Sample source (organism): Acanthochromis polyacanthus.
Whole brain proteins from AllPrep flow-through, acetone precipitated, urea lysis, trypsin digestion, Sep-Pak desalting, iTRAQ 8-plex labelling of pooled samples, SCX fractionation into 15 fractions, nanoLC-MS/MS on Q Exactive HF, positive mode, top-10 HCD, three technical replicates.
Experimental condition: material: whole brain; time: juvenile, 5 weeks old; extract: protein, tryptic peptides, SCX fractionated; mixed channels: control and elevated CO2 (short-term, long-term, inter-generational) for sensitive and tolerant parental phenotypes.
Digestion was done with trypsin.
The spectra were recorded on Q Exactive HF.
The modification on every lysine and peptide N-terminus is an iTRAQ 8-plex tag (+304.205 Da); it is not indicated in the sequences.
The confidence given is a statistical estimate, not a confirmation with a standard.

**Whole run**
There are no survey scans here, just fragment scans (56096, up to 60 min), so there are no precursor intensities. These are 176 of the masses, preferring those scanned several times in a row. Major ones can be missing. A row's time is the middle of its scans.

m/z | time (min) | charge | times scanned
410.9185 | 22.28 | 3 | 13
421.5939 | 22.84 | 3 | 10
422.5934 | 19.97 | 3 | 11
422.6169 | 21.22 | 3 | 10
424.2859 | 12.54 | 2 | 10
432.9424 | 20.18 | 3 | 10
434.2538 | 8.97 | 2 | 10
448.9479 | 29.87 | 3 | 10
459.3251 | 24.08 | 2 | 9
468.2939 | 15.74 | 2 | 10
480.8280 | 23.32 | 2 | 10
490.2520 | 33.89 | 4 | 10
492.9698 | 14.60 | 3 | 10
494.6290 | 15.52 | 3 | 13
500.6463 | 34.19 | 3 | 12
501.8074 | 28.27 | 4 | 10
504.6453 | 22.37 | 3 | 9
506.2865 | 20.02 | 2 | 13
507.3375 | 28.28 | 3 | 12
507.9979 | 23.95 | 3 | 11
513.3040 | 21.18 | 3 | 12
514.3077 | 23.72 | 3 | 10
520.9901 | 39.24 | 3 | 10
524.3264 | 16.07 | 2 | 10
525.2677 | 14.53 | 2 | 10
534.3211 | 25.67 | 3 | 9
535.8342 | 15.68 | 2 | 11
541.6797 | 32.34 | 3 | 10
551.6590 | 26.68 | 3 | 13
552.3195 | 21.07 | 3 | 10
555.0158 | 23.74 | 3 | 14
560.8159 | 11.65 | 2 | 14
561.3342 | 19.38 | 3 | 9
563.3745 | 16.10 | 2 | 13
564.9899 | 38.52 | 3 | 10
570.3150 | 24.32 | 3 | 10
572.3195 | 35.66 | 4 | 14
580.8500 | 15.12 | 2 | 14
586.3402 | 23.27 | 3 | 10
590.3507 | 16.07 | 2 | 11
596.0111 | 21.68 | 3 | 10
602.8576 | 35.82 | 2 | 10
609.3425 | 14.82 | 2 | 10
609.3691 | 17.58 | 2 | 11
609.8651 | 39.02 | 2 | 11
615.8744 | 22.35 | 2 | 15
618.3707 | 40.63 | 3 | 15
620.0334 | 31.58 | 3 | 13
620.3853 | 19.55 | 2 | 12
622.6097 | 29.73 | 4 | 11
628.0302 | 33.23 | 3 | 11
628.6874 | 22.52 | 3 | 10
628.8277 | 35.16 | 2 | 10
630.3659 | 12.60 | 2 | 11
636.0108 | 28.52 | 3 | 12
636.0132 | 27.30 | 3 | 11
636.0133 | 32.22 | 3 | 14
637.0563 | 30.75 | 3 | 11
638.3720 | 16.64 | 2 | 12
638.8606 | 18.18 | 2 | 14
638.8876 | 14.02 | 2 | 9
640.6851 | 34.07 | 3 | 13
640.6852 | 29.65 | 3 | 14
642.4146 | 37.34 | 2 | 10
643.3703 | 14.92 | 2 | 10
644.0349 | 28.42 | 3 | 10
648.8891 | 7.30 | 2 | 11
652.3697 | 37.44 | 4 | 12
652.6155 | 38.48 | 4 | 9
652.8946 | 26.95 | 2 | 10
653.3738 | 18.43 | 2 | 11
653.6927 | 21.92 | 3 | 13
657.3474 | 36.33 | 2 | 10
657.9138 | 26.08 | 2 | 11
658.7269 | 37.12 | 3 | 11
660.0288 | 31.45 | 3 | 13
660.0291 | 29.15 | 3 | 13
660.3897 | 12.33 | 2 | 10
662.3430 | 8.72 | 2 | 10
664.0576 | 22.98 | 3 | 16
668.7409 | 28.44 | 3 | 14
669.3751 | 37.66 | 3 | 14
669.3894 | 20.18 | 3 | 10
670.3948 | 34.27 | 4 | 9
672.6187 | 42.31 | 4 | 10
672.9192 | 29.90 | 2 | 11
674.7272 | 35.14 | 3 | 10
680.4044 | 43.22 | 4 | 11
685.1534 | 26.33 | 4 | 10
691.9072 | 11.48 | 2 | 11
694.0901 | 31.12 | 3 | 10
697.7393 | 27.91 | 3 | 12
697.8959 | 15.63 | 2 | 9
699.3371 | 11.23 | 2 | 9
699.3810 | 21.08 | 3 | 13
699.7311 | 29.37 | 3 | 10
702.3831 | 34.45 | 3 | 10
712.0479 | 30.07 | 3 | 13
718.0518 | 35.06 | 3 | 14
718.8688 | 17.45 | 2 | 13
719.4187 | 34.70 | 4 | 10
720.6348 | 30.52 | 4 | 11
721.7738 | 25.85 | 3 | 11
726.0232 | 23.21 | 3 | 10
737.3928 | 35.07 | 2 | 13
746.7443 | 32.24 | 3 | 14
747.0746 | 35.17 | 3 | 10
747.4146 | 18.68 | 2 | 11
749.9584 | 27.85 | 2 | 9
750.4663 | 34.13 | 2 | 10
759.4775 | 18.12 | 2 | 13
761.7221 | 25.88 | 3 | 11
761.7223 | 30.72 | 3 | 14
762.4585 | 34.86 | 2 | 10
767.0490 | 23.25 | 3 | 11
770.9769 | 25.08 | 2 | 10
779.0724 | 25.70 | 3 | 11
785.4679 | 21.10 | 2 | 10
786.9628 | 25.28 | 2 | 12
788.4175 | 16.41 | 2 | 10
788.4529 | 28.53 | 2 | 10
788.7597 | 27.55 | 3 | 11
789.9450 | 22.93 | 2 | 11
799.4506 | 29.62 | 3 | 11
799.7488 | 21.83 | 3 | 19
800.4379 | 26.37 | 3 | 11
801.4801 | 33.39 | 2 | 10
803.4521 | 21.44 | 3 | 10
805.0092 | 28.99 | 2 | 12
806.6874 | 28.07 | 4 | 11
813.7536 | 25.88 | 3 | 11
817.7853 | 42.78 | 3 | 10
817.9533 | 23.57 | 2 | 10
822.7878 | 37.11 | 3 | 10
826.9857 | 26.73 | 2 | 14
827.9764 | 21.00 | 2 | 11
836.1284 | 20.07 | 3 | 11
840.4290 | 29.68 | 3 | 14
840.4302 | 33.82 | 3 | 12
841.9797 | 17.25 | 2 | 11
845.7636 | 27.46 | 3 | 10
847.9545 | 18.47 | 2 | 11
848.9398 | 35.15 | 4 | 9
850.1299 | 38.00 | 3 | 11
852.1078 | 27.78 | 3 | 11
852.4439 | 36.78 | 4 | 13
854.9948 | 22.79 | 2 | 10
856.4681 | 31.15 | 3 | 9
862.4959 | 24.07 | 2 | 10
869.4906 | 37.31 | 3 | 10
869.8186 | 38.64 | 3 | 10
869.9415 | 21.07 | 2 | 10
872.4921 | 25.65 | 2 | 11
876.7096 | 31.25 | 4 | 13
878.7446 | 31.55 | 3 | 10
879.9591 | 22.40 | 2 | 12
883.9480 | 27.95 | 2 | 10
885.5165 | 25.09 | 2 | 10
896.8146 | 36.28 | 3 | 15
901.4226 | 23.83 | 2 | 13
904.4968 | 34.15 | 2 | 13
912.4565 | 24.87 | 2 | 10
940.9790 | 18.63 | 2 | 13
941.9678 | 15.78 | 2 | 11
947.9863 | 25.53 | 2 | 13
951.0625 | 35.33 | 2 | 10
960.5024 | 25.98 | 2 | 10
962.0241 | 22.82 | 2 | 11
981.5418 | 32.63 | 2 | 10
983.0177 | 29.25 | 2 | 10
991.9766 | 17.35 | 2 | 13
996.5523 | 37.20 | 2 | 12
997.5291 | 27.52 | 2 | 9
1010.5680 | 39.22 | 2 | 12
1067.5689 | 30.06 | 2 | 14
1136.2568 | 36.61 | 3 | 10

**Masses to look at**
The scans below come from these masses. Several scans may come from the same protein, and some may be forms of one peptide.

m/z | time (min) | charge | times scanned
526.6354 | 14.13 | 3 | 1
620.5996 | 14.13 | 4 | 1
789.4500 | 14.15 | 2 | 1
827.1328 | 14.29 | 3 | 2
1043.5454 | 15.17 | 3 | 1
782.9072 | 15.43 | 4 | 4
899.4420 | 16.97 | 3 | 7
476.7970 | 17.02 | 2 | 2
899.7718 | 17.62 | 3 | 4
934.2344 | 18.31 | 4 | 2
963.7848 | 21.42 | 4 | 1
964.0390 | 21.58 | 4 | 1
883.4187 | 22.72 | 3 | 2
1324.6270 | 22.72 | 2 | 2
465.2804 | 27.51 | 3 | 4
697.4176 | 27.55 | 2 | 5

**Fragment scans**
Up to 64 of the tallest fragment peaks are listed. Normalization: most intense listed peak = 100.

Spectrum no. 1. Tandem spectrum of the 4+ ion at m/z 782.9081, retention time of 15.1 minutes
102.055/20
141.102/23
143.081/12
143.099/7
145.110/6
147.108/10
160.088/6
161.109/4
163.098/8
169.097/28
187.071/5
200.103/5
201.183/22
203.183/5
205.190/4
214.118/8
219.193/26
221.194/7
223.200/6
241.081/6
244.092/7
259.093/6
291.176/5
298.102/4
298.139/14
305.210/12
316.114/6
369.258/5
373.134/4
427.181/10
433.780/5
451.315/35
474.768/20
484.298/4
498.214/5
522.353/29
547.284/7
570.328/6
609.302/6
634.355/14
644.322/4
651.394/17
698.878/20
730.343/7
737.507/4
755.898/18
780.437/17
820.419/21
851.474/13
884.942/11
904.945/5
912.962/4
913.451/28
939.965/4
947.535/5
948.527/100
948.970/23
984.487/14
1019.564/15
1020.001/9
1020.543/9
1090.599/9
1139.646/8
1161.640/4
Leading candidate: KETGDGAENEEGAAAAAPAEEAK 99%
Protein: Myristoylated alanine-rich C-kinase substrate (A0A3Q1FGA3)
Annotation:
mz,ion
102.055,immonium E
141.102,internal AP-CO
143.081,internal AA
169.097,internal AP
187.071,internal EG
200.103,internal GAA
214.118,internal AAA
241.081,internal EE-H2O
244.092,internal EN
259.093,internal EE
298.102,internal EEG-H2O
298.139,internal PAE
305.210,intact tag
316.114,internal EEG
369.258,b1++
373.134,internal ENE
427.181,internal PAEE
433.780,b2++
451.315,y1
474.768,y6++
484.298,b3++
498.214,internal PAEEA
522.353,y2
570.328,b5++
634.355,b7++
651.394,y3
698.878,b8++
737.507,b1
755.898,b9++
780.437,y4
820.419,b10++
851.474,y5
884.942,b11++
904.945,b12-NH3++
913.451,b12++
939.965,b13-H2O++
948.527,y6
948.970,b13++
984.487,b14++
1019.564,y7
1020.001,b15++
1090.599,y8
1139.646,b5
1161.640,y9

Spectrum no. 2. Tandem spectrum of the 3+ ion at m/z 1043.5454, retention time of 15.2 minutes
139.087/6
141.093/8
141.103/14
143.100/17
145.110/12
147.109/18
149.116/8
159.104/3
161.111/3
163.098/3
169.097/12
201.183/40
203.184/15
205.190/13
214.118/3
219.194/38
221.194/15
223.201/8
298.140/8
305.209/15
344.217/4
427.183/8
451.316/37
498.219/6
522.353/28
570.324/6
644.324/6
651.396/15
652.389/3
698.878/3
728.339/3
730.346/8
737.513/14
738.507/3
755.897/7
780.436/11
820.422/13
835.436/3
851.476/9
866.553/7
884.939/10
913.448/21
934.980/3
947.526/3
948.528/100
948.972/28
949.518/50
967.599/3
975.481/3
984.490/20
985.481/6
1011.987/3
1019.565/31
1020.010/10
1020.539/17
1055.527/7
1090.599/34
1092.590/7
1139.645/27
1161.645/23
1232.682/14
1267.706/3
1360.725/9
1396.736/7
Same neutral mass as scan 1, at another charge and at about the same time. Recurring here: scan 1's y2, y3, y4, y5, y6, y7, y8 and y9.
Leading candidate: KETGDGAENEEGAAAAAPAEEAK 99%
Protein: Myristoylated alanine-rich C-kinase substrate (A0A3Q1FGA3)
Annotation:
mz,ion
141.103,internal AP-CO
169.097,internal AP
214.118,internal AAA
298.140,internal PAE
427.183,internal PAEE
451.316,y1
498.219,internal PAEEA
522.353,y2
570.324,b5++
651.396,y3
698.878,b8++
737.513,b1
755.897,b9++
780.436,y4
820.422,b10++
851.476,y5
866.553,b2
884.939,b11++
913.448,b12++
948.528,y6
948.972,b13++
967.599,b3
975.481,b14-H2O++
984.490,b14++
1019.565,y7
1020.010,b15++
1055.527,b16++
1090.599,y8
1139.645,b5
1161.645,y9
1232.682,y10
1267.706,b7
1360.725,y12
1396.736,b8

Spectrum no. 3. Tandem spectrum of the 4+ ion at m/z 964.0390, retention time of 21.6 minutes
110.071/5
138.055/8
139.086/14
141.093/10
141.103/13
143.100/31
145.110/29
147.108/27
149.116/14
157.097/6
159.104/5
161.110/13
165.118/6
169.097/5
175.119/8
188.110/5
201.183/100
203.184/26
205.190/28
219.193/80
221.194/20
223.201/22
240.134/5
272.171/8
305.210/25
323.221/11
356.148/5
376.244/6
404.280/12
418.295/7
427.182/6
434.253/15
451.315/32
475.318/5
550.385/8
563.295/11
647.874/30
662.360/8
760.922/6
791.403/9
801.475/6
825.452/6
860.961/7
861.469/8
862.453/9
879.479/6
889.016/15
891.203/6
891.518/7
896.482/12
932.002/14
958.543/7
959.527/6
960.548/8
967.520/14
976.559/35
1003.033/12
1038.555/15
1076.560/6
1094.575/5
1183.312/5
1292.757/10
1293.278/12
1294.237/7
Leading candidate: EEVEAKPEEAAAAAAPAAEKPAEEVK selected as M+1 99%
Protein: Myristoylated alanine-rich C-kinase substrate (A0A3Q1FGA3)
Annotation:
mz,ion
240.134,internal AAP
305.210,intact tag
427.182,internal PEEA
434.253,b1
451.315,y1
550.385,y2
563.295,b2
647.874,b6++
662.360,b3
760.922,b8++
791.403,b4
801.475,internal PAAEK
825.452,b9++
860.961,b10++
861.469,b10++ 13C
862.453,b5
889.016,y11++
896.482,b11++
932.002,b12++
958.543,y6-H2O
959.527,b20+++
967.520,b13++
976.559,y6
1003.033,b14++
1038.555,b15++

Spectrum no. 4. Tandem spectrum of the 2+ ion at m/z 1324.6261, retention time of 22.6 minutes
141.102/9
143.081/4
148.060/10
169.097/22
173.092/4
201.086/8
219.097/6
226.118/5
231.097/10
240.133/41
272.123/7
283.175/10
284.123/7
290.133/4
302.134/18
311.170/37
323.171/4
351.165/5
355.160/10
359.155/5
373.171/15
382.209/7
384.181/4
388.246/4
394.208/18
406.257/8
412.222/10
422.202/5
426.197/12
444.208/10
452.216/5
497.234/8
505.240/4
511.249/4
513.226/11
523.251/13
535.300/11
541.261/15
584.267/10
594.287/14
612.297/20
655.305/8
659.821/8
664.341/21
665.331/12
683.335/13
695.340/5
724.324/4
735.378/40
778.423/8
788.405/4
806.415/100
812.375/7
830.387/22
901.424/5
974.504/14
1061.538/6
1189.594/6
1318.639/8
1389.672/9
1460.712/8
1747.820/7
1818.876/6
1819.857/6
Leading candidate: TEEAAPASQEAASAEAPAAATEAAE 99%
Protein: Myristoylated alanine-rich C-kinase substrate (A0A3Q1FGA3)
Annotation:
mz,ion
141.102,internal AP-CO
143.081,internal AA
148.060,y1
169.097,internal AP
173.092,internal AT
201.086,y2-H2O
219.097,y2
231.097,internal TE
240.133,internal AAP
272.123,y3-H2O
284.123,internal ATE-H2O
290.133,y3
302.134,internal ATE
311.170,internal AAPA
359.155,internal EAAS
373.171,internal AATE
406.257,b1
513.226,internal PASQE
535.300,b2
541.261,internal PAAATE
584.267,internal PASQEA
664.341,b3
735.378,b4
778.423,a5
788.405,b5-H2O
806.415,b5
812.375,y9-H2O
830.387,y9
901.424,y10
974.504,b7
1061.538,b8
1189.594,b9
1318.639,b10
1389.672,b11
1460.712,b12
1747.820,b15
1818.876,b16

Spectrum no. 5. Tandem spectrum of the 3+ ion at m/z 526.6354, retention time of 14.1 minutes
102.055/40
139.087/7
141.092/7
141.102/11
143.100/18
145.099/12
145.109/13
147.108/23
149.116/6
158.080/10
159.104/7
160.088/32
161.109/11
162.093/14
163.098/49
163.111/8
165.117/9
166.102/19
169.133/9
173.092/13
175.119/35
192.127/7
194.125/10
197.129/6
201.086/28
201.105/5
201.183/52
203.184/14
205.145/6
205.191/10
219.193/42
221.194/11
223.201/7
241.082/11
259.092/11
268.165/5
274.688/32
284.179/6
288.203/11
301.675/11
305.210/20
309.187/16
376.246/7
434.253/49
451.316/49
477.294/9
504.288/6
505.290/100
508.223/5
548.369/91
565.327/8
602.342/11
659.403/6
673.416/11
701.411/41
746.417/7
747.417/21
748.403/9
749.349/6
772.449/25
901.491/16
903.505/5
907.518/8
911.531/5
Leading candidate: EAPVAEEPK 99%
Protein: Myristoylated alanine-rich C-kinase substrate (A0A3Q1FGA3)
Annotation:
mz,ion
102.055,immonium E
268.165,internal APV
274.688,y2++
305.210,intact tag
434.253,b1
451.316,y1
477.294,a2
505.290,b2
548.369,y2
602.342,b3
659.403,y3-H2O
673.416,a4
701.411,b4
772.449,b5
901.491,b6

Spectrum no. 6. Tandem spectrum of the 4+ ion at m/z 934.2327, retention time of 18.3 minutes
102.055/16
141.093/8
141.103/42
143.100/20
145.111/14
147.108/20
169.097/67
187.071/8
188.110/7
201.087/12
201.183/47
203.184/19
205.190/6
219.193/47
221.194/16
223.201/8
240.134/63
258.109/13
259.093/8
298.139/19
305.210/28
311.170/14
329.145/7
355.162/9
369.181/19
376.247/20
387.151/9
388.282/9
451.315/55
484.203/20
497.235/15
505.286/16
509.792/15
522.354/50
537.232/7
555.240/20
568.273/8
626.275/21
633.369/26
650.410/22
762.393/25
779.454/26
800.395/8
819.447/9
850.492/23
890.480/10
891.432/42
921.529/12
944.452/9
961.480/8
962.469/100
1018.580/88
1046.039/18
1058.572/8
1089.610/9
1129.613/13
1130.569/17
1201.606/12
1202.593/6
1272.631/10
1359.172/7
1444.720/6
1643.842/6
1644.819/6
Leading candidate: AEGAEEAPAAAGEEAKPAEGEAAPAAEQAK 99%
Protein: Myristoylated alanine-rich C-kinase substrate (A0A3Q1FGA3)
Annotation:
mz,ion
102.055,immonium E
141.103,internal AP-CO
169.097,internal AP
187.071,internal EG
201.087,internal AE
240.134,internal APA
258.109,internal EQ
259.093,internal EE
298.139,internal EAP
305.210,intact tag
311.170,internal APAA
329.145,internal AEQ
355.162,internal PAEG
376.247,b1
387.151,internal EGAE
451.315,y1
484.203,internal PAEGE
497.235,internal PAAEQ
505.286,b2
509.792,y7++
522.354,y2
555.240,internal PAEGEA
568.273,internal PAAEQA
650.410,y3
762.393,b5
779.454,y4
850.492,y5
891.432,b6
921.529,y6
944.452,b7-H2O
962.469,b7
1018.580,y7
1046.039,b16++
1089.610,y8
1129.613,y17-H2O++
1130.569,b9
1201.606,b10
1272.631,b11
1643.842,y14

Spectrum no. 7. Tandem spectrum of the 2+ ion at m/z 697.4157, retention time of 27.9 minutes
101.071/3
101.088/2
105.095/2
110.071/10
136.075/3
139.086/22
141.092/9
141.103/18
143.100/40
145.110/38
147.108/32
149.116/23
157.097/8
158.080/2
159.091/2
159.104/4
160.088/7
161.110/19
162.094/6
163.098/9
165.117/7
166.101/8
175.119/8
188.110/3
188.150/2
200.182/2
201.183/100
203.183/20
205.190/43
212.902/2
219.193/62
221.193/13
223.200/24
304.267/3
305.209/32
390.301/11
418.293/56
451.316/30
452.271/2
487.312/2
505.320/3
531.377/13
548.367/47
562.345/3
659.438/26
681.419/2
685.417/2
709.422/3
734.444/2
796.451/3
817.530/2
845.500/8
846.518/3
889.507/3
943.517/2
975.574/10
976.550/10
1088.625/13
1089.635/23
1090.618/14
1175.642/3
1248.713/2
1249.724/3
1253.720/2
Leading candidate: LSGFSFK 90%
Protein: Myristoylated alanine-rich C-kinase substrate (A0A3Q1FGA3)
Annotation:
mz,ion
305.209,intact tag
390.301,a1
418.293,b1
451.316,y1
487.312,b2-H2O
505.320,b2
562.345,b3
681.419,a4
685.417,y3
709.422,b4
796.451,b5
889.507,y5
943.517,b6
976.550,y6

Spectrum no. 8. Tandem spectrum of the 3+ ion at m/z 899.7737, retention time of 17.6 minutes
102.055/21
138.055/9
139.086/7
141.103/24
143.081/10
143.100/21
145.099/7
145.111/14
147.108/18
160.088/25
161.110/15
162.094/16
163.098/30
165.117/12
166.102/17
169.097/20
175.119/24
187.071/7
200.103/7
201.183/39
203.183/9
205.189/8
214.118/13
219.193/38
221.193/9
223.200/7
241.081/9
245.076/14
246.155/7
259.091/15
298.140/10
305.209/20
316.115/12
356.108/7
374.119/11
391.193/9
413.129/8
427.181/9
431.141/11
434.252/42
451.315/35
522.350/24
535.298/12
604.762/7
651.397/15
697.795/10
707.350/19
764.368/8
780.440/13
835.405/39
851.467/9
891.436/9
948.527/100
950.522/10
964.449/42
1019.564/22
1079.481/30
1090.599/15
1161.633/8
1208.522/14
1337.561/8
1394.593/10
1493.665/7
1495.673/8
Against scan 1, this peptide measures about 431.30 Da lighter. Recurring here: scan 1's y2, y3, y4, y5, y6, y7, y8 and y9.
Leading candidate: ETGDGAEN[Deamidated]EEGAAAAAPAEEAK 99%
Protein: Myristoylated alanine-rich C-kinase substrate (A0A3Q1FGA3)
Annotation:
mz,ion
102.055,immonium E
141.103,internal AP-CO
143.081,internal AA
169.097,internal AP
187.071,internal EG
200.103,internal GAA
214.118,internal AAA
241.081,internal EE-H2O
245.076,internal EN[Deamidated]
259.091,internal EE
298.140,internal PAE
305.209,intact tag
316.115,internal AEN[Deamidated]
356.108,internal EN[Deamidated]E-H2O
374.119,internal EN[Deamidated]E
427.181,internal PAEE
431.141,internal N[Deamidated]EEG
434.252,b1
451.315,y1
522.350,y2
535.298,b2
651.397,y3
707.350,b4
764.368,b5
780.440,y4
835.405,b6
851.467,y5
948.527,y6
964.449,b7
1019.564,y7
1079.481,b8
1090.599,y8
1161.633,y9
1208.522,b9
1337.561,b10
1394.593,b11

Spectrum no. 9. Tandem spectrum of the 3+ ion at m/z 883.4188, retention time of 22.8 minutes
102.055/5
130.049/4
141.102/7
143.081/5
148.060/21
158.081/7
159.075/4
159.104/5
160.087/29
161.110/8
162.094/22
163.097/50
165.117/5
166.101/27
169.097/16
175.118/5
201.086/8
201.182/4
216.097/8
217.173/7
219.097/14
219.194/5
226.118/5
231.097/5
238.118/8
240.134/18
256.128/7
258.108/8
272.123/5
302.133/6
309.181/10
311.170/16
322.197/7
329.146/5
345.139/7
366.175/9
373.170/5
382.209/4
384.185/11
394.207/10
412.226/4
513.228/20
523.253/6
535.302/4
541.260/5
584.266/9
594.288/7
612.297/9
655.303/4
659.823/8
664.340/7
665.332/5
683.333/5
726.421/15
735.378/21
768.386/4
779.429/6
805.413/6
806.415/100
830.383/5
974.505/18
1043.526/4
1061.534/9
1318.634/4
Same neutral mass as scan 4, in a different charge state and at about the same time. Shared peaks include scan 4's b4, b5, b7, b8, b10, y1, y2 and y9.
Leading candidate: TEEAAPASQEAASAEAPAAATEAAE 90%
Protein: Myristoylated alanine-rich C-kinase substrate (A0A3Q1FGA3)
Annotation:
mz,ion
102.055,immonium E
130.049,y1-H2O
148.060,y1
201.086,y2-H2O
219.097,y2
238.118,internal PAS-H2O
240.134,internal AAP
256.128,internal PAS
272.123,y3-H2O
302.133,internal ATE
311.170,internal AAPA
329.146,internal QEA
345.139,internal SQE
373.170,internal AATE
384.185,internal PASQ
513.228,internal PASQE
535.302,b2
541.260,internal PAAATE
584.266,internal PASQEA
664.340,b3
735.378,b4
806.415,b5
830.383,y9
974.505,b7
1043.526,b8-H2O
1061.534,b8
1318.634,b10

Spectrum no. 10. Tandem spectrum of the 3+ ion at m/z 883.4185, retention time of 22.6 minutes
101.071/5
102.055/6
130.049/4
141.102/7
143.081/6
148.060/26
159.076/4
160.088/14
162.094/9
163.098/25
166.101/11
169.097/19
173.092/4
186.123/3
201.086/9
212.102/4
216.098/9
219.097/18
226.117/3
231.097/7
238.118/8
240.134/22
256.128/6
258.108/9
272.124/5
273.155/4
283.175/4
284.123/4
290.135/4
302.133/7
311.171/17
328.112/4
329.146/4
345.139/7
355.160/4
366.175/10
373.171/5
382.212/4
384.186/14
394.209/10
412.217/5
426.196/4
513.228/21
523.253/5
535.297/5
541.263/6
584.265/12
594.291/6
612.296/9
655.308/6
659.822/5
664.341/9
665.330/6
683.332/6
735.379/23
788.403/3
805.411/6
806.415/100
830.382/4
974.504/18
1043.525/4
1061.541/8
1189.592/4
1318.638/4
The same precursor as scan 9 and at about the same time. Recurring here: that scan's b4, b5, b7, b8, b10, y1, y2 and y9.
Leading candidate: TEEAAPASQEAASAEAPAAATEAAE 99%
Protein: Myristoylated alanine-rich C-kinase substrate (A0A3Q1FGA3)
Annotation:
mz,ion
101.071,immonium Q
102.055,immonium E
130.049,y1-H2O
148.060,y1
201.086,y2-H2O
219.097,y2
238.118,internal PAS-H2O
240.134,internal AAP
256.128,internal PAS
272.124,y3-H2O
284.123,internal ATE-H2O
290.135,y3
302.133,internal ATE
311.171,internal AAPA
329.146,internal QEA
345.139,internal SQE
373.171,internal AATE
384.186,internal PASQ
412.217,internal PAAAT
513.228,internal PASQE
535.297,b2
541.263,internal PAAATE
584.265,internal PASQEA
664.341,b3
735.379,b4
788.403,b5-H2O
806.415,b5
830.382,y9
974.504,b7
1043.525,b8-H2O
1061.541,b8
1189.592,b9
1318.638,b10

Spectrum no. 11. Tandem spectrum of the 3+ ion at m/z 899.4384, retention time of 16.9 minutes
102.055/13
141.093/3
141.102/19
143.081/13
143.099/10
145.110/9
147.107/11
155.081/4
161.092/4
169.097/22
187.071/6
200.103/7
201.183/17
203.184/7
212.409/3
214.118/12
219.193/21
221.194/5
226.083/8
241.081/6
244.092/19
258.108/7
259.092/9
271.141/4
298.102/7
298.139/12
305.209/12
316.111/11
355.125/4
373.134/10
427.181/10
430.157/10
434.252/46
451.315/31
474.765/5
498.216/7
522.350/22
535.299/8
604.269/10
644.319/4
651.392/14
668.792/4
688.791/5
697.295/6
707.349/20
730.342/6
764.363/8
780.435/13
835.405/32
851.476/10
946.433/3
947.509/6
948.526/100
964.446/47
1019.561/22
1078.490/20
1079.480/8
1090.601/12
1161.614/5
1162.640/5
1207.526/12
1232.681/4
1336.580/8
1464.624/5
Relative to scan 8, the neutral mass is about 1.01 Da lighter. The peaks in common include that scan's y1, y2, y3, y4, y5, y6, y7 and y8. Shifted by that mass: scan 8's b8 to 1078.490, b9 to 1207.526, b10 to 1336.580.
Leading candidate: ETGDGAENEEGAAAAAPAEEAK 99%
Protein: Myristoylated alanine-rich C-kinase substrate (A0A3Q1FGA3)
Annotation:
mz,ion
102.055,immonium E
141.102,internal AP-CO
143.081,internal AA
169.097,internal AP
187.071,internal EG
200.103,internal GAA
214.118,internal AAA
226.083,internal EN-H2O
241.081,internal EE-H2O
244.092,internal EN
258.108,internal GAE
259.092,internal EE
271.141,internal GAAA
298.102,internal EEG-H2O
298.139,internal PAE
305.209,intact tag
316.111,internal EEG
355.125,internal ENE-H2O
373.134,internal ENE
427.181,internal PAEE
430.157,internal NEEG
434.252,b1
451.315,y1
474.765,y6++
498.216,internal PAEEA
522.350,y2
535.299,b2
651.392,y3
707.349,b4
764.363,b5
780.435,y4
835.405,b6
851.476,y5
946.433,b7-H2O
948.526,y6
964.446,b7
1019.561,y7
1078.490,b8
1090.601,y8
1207.526,b9
1232.681,y10
1336.580,b10
1464.624,b12

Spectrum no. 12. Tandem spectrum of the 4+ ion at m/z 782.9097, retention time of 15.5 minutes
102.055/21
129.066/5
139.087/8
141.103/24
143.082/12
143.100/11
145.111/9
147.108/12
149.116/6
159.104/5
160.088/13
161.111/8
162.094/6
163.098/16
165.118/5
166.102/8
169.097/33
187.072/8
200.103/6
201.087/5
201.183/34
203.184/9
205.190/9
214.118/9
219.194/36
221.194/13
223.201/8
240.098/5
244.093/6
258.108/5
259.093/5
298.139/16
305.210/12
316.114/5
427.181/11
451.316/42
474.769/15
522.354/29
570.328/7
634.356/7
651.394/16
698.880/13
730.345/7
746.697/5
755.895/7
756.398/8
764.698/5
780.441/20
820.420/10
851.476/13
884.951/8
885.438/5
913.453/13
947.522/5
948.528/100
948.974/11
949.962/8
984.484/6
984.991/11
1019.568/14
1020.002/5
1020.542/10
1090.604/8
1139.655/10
The same neutral mass as scan 2, at another charge and at about the same time. The peaks in common include that scan's y1, y2, y3, y4, y5, y6, y7 and y8.
Leading candidate: KETGDGAENEEGAAAAAPAEEAK 99%
Protein: Myristoylated alanine-rich C-kinase substrate (A0A3Q1FGA3)
Annotation:
mz,ion
102.055,immonium E
129.066,internal GA
141.103,internal AP-CO
143.082,internal AA
169.097,internal AP
187.072,internal EG
200.103,internal GAA
201.087,internal AE
214.118,internal AAA
240.098,internal GAE-H2O
244.093,internal EN
258.108,internal GAE
259.093,internal EE
298.139,internal PAE
305.210,intact tag
316.114,internal EEG
427.181,internal PAEE
451.316,y1
474.769,y6++
522.354,y2
570.328,b5++
634.356,b7++
651.394,y3
698.880,b8++
755.895,b9++
756.398,b9++ 13C
780.441,y4
820.420,b10++
851.476,y5
884.951,b11++
913.453,b12++
948.528,y6
948.974,b13++
984.484,b14++
984.991,b14++ 13C
1019.568,y7
1020.002,b15++
1090.604,y8
1139.655,b5

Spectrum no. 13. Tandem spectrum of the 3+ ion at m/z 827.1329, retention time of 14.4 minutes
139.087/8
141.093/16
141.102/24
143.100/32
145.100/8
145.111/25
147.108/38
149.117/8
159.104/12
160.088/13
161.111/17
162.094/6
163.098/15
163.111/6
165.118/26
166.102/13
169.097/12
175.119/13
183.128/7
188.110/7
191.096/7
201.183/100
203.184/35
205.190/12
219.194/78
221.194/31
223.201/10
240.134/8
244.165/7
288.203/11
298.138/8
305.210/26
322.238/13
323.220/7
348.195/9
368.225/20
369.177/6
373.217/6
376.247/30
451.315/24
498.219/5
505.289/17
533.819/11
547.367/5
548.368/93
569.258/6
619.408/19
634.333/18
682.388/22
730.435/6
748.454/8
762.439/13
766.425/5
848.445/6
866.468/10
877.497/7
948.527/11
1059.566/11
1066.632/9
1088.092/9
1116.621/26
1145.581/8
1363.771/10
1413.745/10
Leading candidate: AEEKPAEPAAEEAPK 99%
Protein: Myristoylated alanine-rich C-kinase substrate (A0A3Q1FGA3)
Annotation:
mz,ion
240.134,internal PAA
298.138,internal PAE
305.210,intact tag
369.177,internal AEPA
376.247,b1
451.315,y1
498.219,internal PAAEE
505.289,b2
533.819,b4++
548.368,y2
569.258,internal PAAEEA
619.408,y3
634.333,b3
682.388,b7++
730.435,y4-H2O
748.454,y4
766.425,b9++
866.468,b11++
877.497,y5
948.527,y6
1066.632,b4
1116.621,y8
1363.771,b7
1413.745,y11

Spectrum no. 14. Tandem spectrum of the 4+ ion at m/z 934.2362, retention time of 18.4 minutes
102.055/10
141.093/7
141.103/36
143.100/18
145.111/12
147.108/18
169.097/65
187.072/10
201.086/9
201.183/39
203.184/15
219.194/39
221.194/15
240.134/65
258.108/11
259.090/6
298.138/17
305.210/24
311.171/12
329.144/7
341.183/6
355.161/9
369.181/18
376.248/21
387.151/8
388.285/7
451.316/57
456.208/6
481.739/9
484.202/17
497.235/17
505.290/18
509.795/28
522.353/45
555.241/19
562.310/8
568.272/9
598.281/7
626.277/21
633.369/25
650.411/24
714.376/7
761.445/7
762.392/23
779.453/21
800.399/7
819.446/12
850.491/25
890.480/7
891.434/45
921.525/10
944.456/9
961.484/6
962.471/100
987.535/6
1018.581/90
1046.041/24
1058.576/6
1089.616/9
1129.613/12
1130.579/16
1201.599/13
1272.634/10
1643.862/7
The same precursor as scan 6 and at about the same time. Shared peaks include that scan's y3, y4, y5, y6, y7, y7++, y8 and y14.
Leading candidate: AEGAEEAPAAAGEEAKPAEGEAAPAAEQAK 99%
Protein: Myristoylated alanine-rich C-kinase substrate (A0A3Q1FGA3)
Annotation:
mz,ion
102.055,immonium E
141.103,internal AP-CO
169.097,internal AP
187.072,internal EG
201.086,internal AE
240.134,internal APA
258.108,internal EQ
259.090,internal EE
298.138,internal EAP
305.210,intact tag
311.171,internal APAA
329.144,internal AEQ
355.161,internal PAEG
376.248,b1
387.151,internal EGAE
451.316,y1
484.202,internal PAEGE
497.235,internal PAAEQ
505.290,b2
509.795,y7++
522.353,y2
555.241,internal PAEGEA
562.310,b3
568.272,internal PAAEQA
650.411,y3
761.445,y4-H2O
762.392,b5
779.453,y4
850.491,y5
891.434,b6
921.525,y6
944.456,b7-H2O
962.471,b7
1018.581,y7
1046.041,b16++
1089.616,y8
1129.613,y17-H2O++
1201.599,b10
1272.634,b11
1643.862,y14

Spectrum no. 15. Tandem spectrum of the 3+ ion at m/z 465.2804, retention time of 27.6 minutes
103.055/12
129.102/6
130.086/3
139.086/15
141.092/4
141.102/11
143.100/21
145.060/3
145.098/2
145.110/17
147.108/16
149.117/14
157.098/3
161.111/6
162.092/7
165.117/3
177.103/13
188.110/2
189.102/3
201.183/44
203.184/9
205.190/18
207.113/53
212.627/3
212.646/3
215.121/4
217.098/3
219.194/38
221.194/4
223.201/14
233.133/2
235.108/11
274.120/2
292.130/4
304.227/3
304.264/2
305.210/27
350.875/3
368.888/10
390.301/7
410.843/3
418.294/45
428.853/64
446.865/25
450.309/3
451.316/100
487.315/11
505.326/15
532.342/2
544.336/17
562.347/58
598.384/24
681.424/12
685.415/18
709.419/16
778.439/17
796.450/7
Same neutral mass as scan 7, in a different charge state and at about the same time. The peaks in common include that scan's b1, b2, b3, b4, b5, y1 and y3.
Leading candidate: LSGFSFK 99%
Protein: Myristoylated alanine-rich C-kinase substrate (A0A3Q1FGA3)
Annotation:
mz,ion
274.120,internal SGF-H2O
292.130,internal SGF
305.210,intact tag
390.301,a1
418.294,b1
451.316,y1
487.315,b2-H2O
505.326,b2
544.336,b3-H2O
562.347,b3
598.384,y2
681.424,a4
685.415,y3
709.419,b4
778.439,b5-H2O
796.450,b5

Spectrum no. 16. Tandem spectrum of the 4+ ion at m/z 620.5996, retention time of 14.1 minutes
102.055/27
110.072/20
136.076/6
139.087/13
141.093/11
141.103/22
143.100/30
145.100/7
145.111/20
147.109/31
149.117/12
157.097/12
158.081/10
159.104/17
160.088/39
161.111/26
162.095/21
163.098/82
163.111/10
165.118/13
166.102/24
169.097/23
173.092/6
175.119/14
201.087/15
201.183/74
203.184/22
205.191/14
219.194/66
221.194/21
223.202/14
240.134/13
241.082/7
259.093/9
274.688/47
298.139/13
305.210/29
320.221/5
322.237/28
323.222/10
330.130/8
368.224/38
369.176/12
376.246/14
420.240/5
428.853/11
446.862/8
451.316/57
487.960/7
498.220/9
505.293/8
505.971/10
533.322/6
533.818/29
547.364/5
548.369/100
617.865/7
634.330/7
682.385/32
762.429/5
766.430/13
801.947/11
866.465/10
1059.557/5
The same neutral mass as scan 13, at another charge and at about the same time. The peaks in common include that scan's b2, b3, b4++, b7++, b9++, b11++, y1 and y2.
Leading candidate: AEEKPAEPAAEEAPK 99%
Protein: Myristoylated alanine-rich C-kinase substrate (A0A3Q1FGA3)
Annotation:
mz,ion
102.055,immonium E
240.134,internal PAA
274.688,y2++
298.139,internal PAE
305.210,intact tag
330.130,internal AEE
369.176,internal AEPA
376.246,b1
451.316,y1
498.220,internal PAAEE
505.293,b2
533.818,b4++
548.369,y2
617.865,b6++
634.330,b3
682.385,b7++
766.430,b9++
801.947,b10++
866.465,b11++

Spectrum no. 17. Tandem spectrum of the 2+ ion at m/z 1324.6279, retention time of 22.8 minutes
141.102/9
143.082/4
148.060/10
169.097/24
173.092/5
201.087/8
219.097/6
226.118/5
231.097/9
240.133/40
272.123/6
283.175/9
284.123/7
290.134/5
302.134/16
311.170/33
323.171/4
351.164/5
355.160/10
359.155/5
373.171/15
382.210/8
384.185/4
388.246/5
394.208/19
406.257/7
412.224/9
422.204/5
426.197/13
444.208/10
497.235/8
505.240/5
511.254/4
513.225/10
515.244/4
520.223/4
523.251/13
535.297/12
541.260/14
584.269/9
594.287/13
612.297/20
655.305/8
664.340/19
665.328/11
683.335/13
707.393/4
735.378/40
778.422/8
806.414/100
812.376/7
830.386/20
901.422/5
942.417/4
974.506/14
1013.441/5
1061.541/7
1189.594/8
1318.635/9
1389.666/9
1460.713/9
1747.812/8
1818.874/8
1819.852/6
Same precursor as scan 4 and at about the same time. The peaks in common include scan 4's b12, b15, b16, y1, y2, y3, y9 and y10.
Leading candidate: TEEAAPASQEAASAEAPAAATEAAE 99%
Protein: Myristoylated alanine-rich C-kinase substrate (A0A3Q1FGA3)
Annotation:
mz,ion
141.102,internal AP-CO
143.082,internal AA
148.060,y1
169.097,internal AP
173.092,internal AT
201.087,y2-H2O
219.097,y2
231.097,internal TE
240.133,internal AAP
272.123,y3-H2O
284.123,internal ATE-H2O
290.134,y3
302.134,internal ATE
311.170,internal AAPA
359.155,internal EAAS
373.171,internal AATE
384.185,internal PASQ
406.257,b1
513.225,internal PASQE
520.223,y5
535.297,b2
541.260,internal PAAATE
584.269,internal PASQEA
664.340,b3
735.378,b4
778.422,a5
806.414,b5
812.376,y9-H2O
830.386,y9
901.422,y10
974.506,b7
1061.541,b8
1189.594,b9
1318.635,b10
1389.666,b11
1460.713,b12
1747.812,b15
1818.874,b16

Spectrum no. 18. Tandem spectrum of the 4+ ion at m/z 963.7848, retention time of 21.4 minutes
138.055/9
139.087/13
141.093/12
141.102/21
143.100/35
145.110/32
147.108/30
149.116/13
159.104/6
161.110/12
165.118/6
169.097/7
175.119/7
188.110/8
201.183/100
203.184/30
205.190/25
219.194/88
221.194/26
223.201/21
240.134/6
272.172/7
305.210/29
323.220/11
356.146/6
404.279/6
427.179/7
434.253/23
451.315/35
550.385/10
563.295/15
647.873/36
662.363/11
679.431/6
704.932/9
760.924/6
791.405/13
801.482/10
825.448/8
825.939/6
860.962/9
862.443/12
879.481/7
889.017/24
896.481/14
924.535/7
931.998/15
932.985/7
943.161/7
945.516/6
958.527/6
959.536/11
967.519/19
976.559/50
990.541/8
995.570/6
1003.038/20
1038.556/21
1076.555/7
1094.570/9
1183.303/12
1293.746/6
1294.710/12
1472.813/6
Leading candidate: EEVEAKPEEAAAAAAPAAEKPAEEVK 99%
Protein: Myristoylated alanine-rich C-kinase substrate (A0A3Q1FGA3)
Annotation:
mz,ion
240.134,internal AAP
305.210,intact tag
356.146,internal PEE
427.179,internal PEEA
434.253,b1
451.315,y1
550.385,y2
563.295,b2
647.873,b6++
662.363,b3
679.431,y3
704.932,y7++
760.924,b8++
791.405,b4
825.448,b9++
860.962,b10++
862.443,b5
889.017,y11++
896.481,b11++
924.535,y12++
931.998,b12++
959.536,b20+++
967.519,b13++
976.559,y6
995.570,y14++
1003.038,b14++
1038.556,b15++

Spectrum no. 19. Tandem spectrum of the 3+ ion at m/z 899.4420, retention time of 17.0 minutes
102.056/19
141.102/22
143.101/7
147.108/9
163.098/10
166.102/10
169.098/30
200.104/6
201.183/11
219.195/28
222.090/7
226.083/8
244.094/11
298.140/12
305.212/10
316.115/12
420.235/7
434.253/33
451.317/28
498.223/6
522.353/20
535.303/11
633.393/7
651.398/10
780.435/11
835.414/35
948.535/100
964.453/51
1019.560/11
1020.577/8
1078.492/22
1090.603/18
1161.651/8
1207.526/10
Same precursor as scan 11 and at about the same time. The peaks in common include scan 11's b9, y1, y2, y3, y4, y6, y7 and y8.
Leading candidate: ETGDGAENEEGAAAAAPAEEAK 99%
Protein: Myristoylated alanine-rich C-kinase substrate (A0A3Q1FGA3)
Annotation:
mz,ion
102.056,immonium E
141.102,internal AP-CO
169.098,internal AP
200.104,internal GAA
226.083,internal EN-H2O
244.094,internal EN
298.140,internal PAE
305.212,intact tag
316.115,internal EEG
434.253,b1
451.317,y1
522.353,y2
535.303,b2
633.393,y3-H2O
651.398,y3
780.435,y4
835.414,b6
948.535,y6
964.453,b7
1019.560,y7
1078.492,b8
1090.603,y8
1161.651,y9
1207.526,b9

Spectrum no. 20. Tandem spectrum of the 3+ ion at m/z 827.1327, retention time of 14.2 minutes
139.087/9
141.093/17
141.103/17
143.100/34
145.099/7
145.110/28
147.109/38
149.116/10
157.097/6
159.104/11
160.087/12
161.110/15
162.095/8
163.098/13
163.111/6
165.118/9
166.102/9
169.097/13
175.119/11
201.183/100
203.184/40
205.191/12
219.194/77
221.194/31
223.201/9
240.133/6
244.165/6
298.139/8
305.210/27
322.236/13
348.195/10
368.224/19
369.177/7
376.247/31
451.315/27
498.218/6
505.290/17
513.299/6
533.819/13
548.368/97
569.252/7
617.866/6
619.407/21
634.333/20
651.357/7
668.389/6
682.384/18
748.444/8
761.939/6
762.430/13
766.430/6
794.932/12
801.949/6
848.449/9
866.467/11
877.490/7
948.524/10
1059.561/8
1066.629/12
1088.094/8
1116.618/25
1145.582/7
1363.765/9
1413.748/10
The same precursor as scan 13 and at about the same time. Recurring here: scan 13's y1, y2, y3, y4, y5, y6, y8 and y11.
Leading candidate: AEEKPAEPAAEEAPK 99%
Protein: Myristoylated alanine-rich C-kinase substrate (A0A3Q1FGA3)
Annotation:
mz,ion
240.133,internal PAA
298.139,internal PAE
305.210,intact tag
369.177,internal AEPA
376.247,b1
451.315,y1
498.218,internal PAAEE
505.290,b2
533.819,b4++
548.368,y2
569.252,internal PAAEEA
617.866,b6++
619.407,y3
634.333,b3
682.384,b7++
748.444,y4
766.430,b9++
801.949,b10++
866.467,b11++
877.490,y5
948.524,y6
1066.629,b4
1116.618,y8
1363.765,b7
1413.748,y11

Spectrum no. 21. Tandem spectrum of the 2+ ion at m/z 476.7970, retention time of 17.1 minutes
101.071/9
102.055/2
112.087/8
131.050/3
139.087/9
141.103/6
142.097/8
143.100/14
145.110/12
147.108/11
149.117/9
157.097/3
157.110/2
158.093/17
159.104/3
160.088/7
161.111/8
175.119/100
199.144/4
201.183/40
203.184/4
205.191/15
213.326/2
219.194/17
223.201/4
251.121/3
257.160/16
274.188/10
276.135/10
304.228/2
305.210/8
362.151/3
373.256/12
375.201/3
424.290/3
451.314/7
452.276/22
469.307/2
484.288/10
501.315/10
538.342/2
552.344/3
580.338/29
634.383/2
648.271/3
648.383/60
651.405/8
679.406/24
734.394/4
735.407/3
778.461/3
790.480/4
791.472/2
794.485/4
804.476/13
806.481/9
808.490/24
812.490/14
Leading candidate: no peptide assigned

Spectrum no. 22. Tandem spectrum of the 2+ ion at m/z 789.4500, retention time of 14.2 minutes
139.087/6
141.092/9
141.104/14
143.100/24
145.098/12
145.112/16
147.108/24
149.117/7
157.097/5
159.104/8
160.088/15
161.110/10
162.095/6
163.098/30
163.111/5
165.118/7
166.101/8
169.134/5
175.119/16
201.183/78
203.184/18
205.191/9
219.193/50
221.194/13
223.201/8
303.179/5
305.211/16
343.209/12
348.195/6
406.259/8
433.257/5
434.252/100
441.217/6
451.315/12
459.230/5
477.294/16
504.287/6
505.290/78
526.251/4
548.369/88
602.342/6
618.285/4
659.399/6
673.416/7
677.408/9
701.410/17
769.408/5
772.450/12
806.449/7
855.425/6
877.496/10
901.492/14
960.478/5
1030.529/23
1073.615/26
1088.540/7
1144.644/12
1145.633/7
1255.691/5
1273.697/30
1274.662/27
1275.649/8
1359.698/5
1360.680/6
Same neutral mass as scan 5, in a different charge state and at about the same time. Recurring here: that scan's b1, b2, b3, b4, b5, b6, y1 and y2.
Leading candidate: EAPVAEEPK 99%
Protein: Myristoylated alanine-rich C-kinase substrate (A0A3Q1FGA3)
Annotation:
mz,ion
305.211,intact tag
406.259,a1
434.252,b1
451.315,y1
477.294,a2
505.290,b2
526.251,internal PVAEE
548.369,y2
602.342,b3
659.399,y3-H2O
673.416,a4
677.408,y3
701.410,b4
772.450,b5
806.449,y4
877.496,y5
901.492,b6
1030.529,b7
1073.615,y7
1144.644,y8

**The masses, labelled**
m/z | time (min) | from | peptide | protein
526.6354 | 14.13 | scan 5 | EAPVAEEPK | Myristoylated alanine-rich C-kinase substrate (A0A3Q1FGA3)
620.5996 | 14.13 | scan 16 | AEEKPAEPAAEEAPK | Myristoylated alanine-rich C-kinase substrate (A0A3Q1FGA3)
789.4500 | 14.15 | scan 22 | EAPVAEEPK | Myristoylated alanine-rich C-kinase substrate (A0A3Q1FGA3)
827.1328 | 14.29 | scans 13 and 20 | AEEKPAEPAAEEAPK | Myristoylated alanine-rich C-kinase substrate (A0A3Q1FGA3)
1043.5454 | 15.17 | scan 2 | KETGDGAENEEGAAAAAPAEEAK | Myristoylated alanine-rich C-kinase substrate (A0A3Q1FGA3)
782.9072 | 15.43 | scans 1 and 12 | KETGDGAENEEGAAAAAPAEEAK | Myristoylated alanine-rich C-kinase substrate (A0A3Q1FGA3)
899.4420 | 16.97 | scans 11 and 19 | ETGDGAENEEGAAAAAPAEEAK | Myristoylated alanine-rich C-kinase substrate (A0A3Q1FGA3)
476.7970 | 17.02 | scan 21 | no label | -
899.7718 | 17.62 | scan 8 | ETGDGAEN[Deamidated]EEGAAAAAPAEEAK | Myristoylated alanine-rich C-kinase substrate (A0A3Q1FGA3)
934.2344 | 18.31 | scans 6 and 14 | AEGAEEAPAAAGEEAKPAEGEAAPAAEQAK | Myristoylated alanine-rich C-kinase substrate (A0A3Q1FGA3)
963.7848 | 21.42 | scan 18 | EEVEAKPEEAAAAAAPAAEKPAEEVK | Myristoylated alanine-rich C-kinase substrate (A0A3Q1FGA3)
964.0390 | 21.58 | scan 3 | EEVEAKPEEAAAAAAPAAEKPAEEVK selected as M+1 | Myristoylated alanine-rich C-kinase substrate (A0A3Q1FGA3)
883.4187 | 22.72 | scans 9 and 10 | TEEAAPASQEAASAEAPAAATEAAE | Myristoylated alanine-rich C-kinase substrate (A0A3Q1FGA3)
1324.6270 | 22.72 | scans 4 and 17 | TEEAAPASQEAASAEAPAAATEAAE | Myristoylated alanine-rich C-kinase substrate (A0A3Q1FGA3)
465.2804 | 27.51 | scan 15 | LSGFSFK | Myristoylated alanine-rich C-kinase substrate (A0A3Q1FGA3)
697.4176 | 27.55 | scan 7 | LSGFSFK | Myristoylated alanine-rich C-kinase substrate (A0A3Q1FGA3)

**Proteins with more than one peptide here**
- Scans 1, 2, 3, 4, 5, 6, 7, 8, 9, 10, 11, 12, 13, 14, 15, 16, 17, 18, 19, 20 and 22: 8 peptides of Myristoylated alanine-rich C-kinase substrate (A0A3Q1FGA3). These scans cover residues 133-139 and 143-270 of its 270 residues.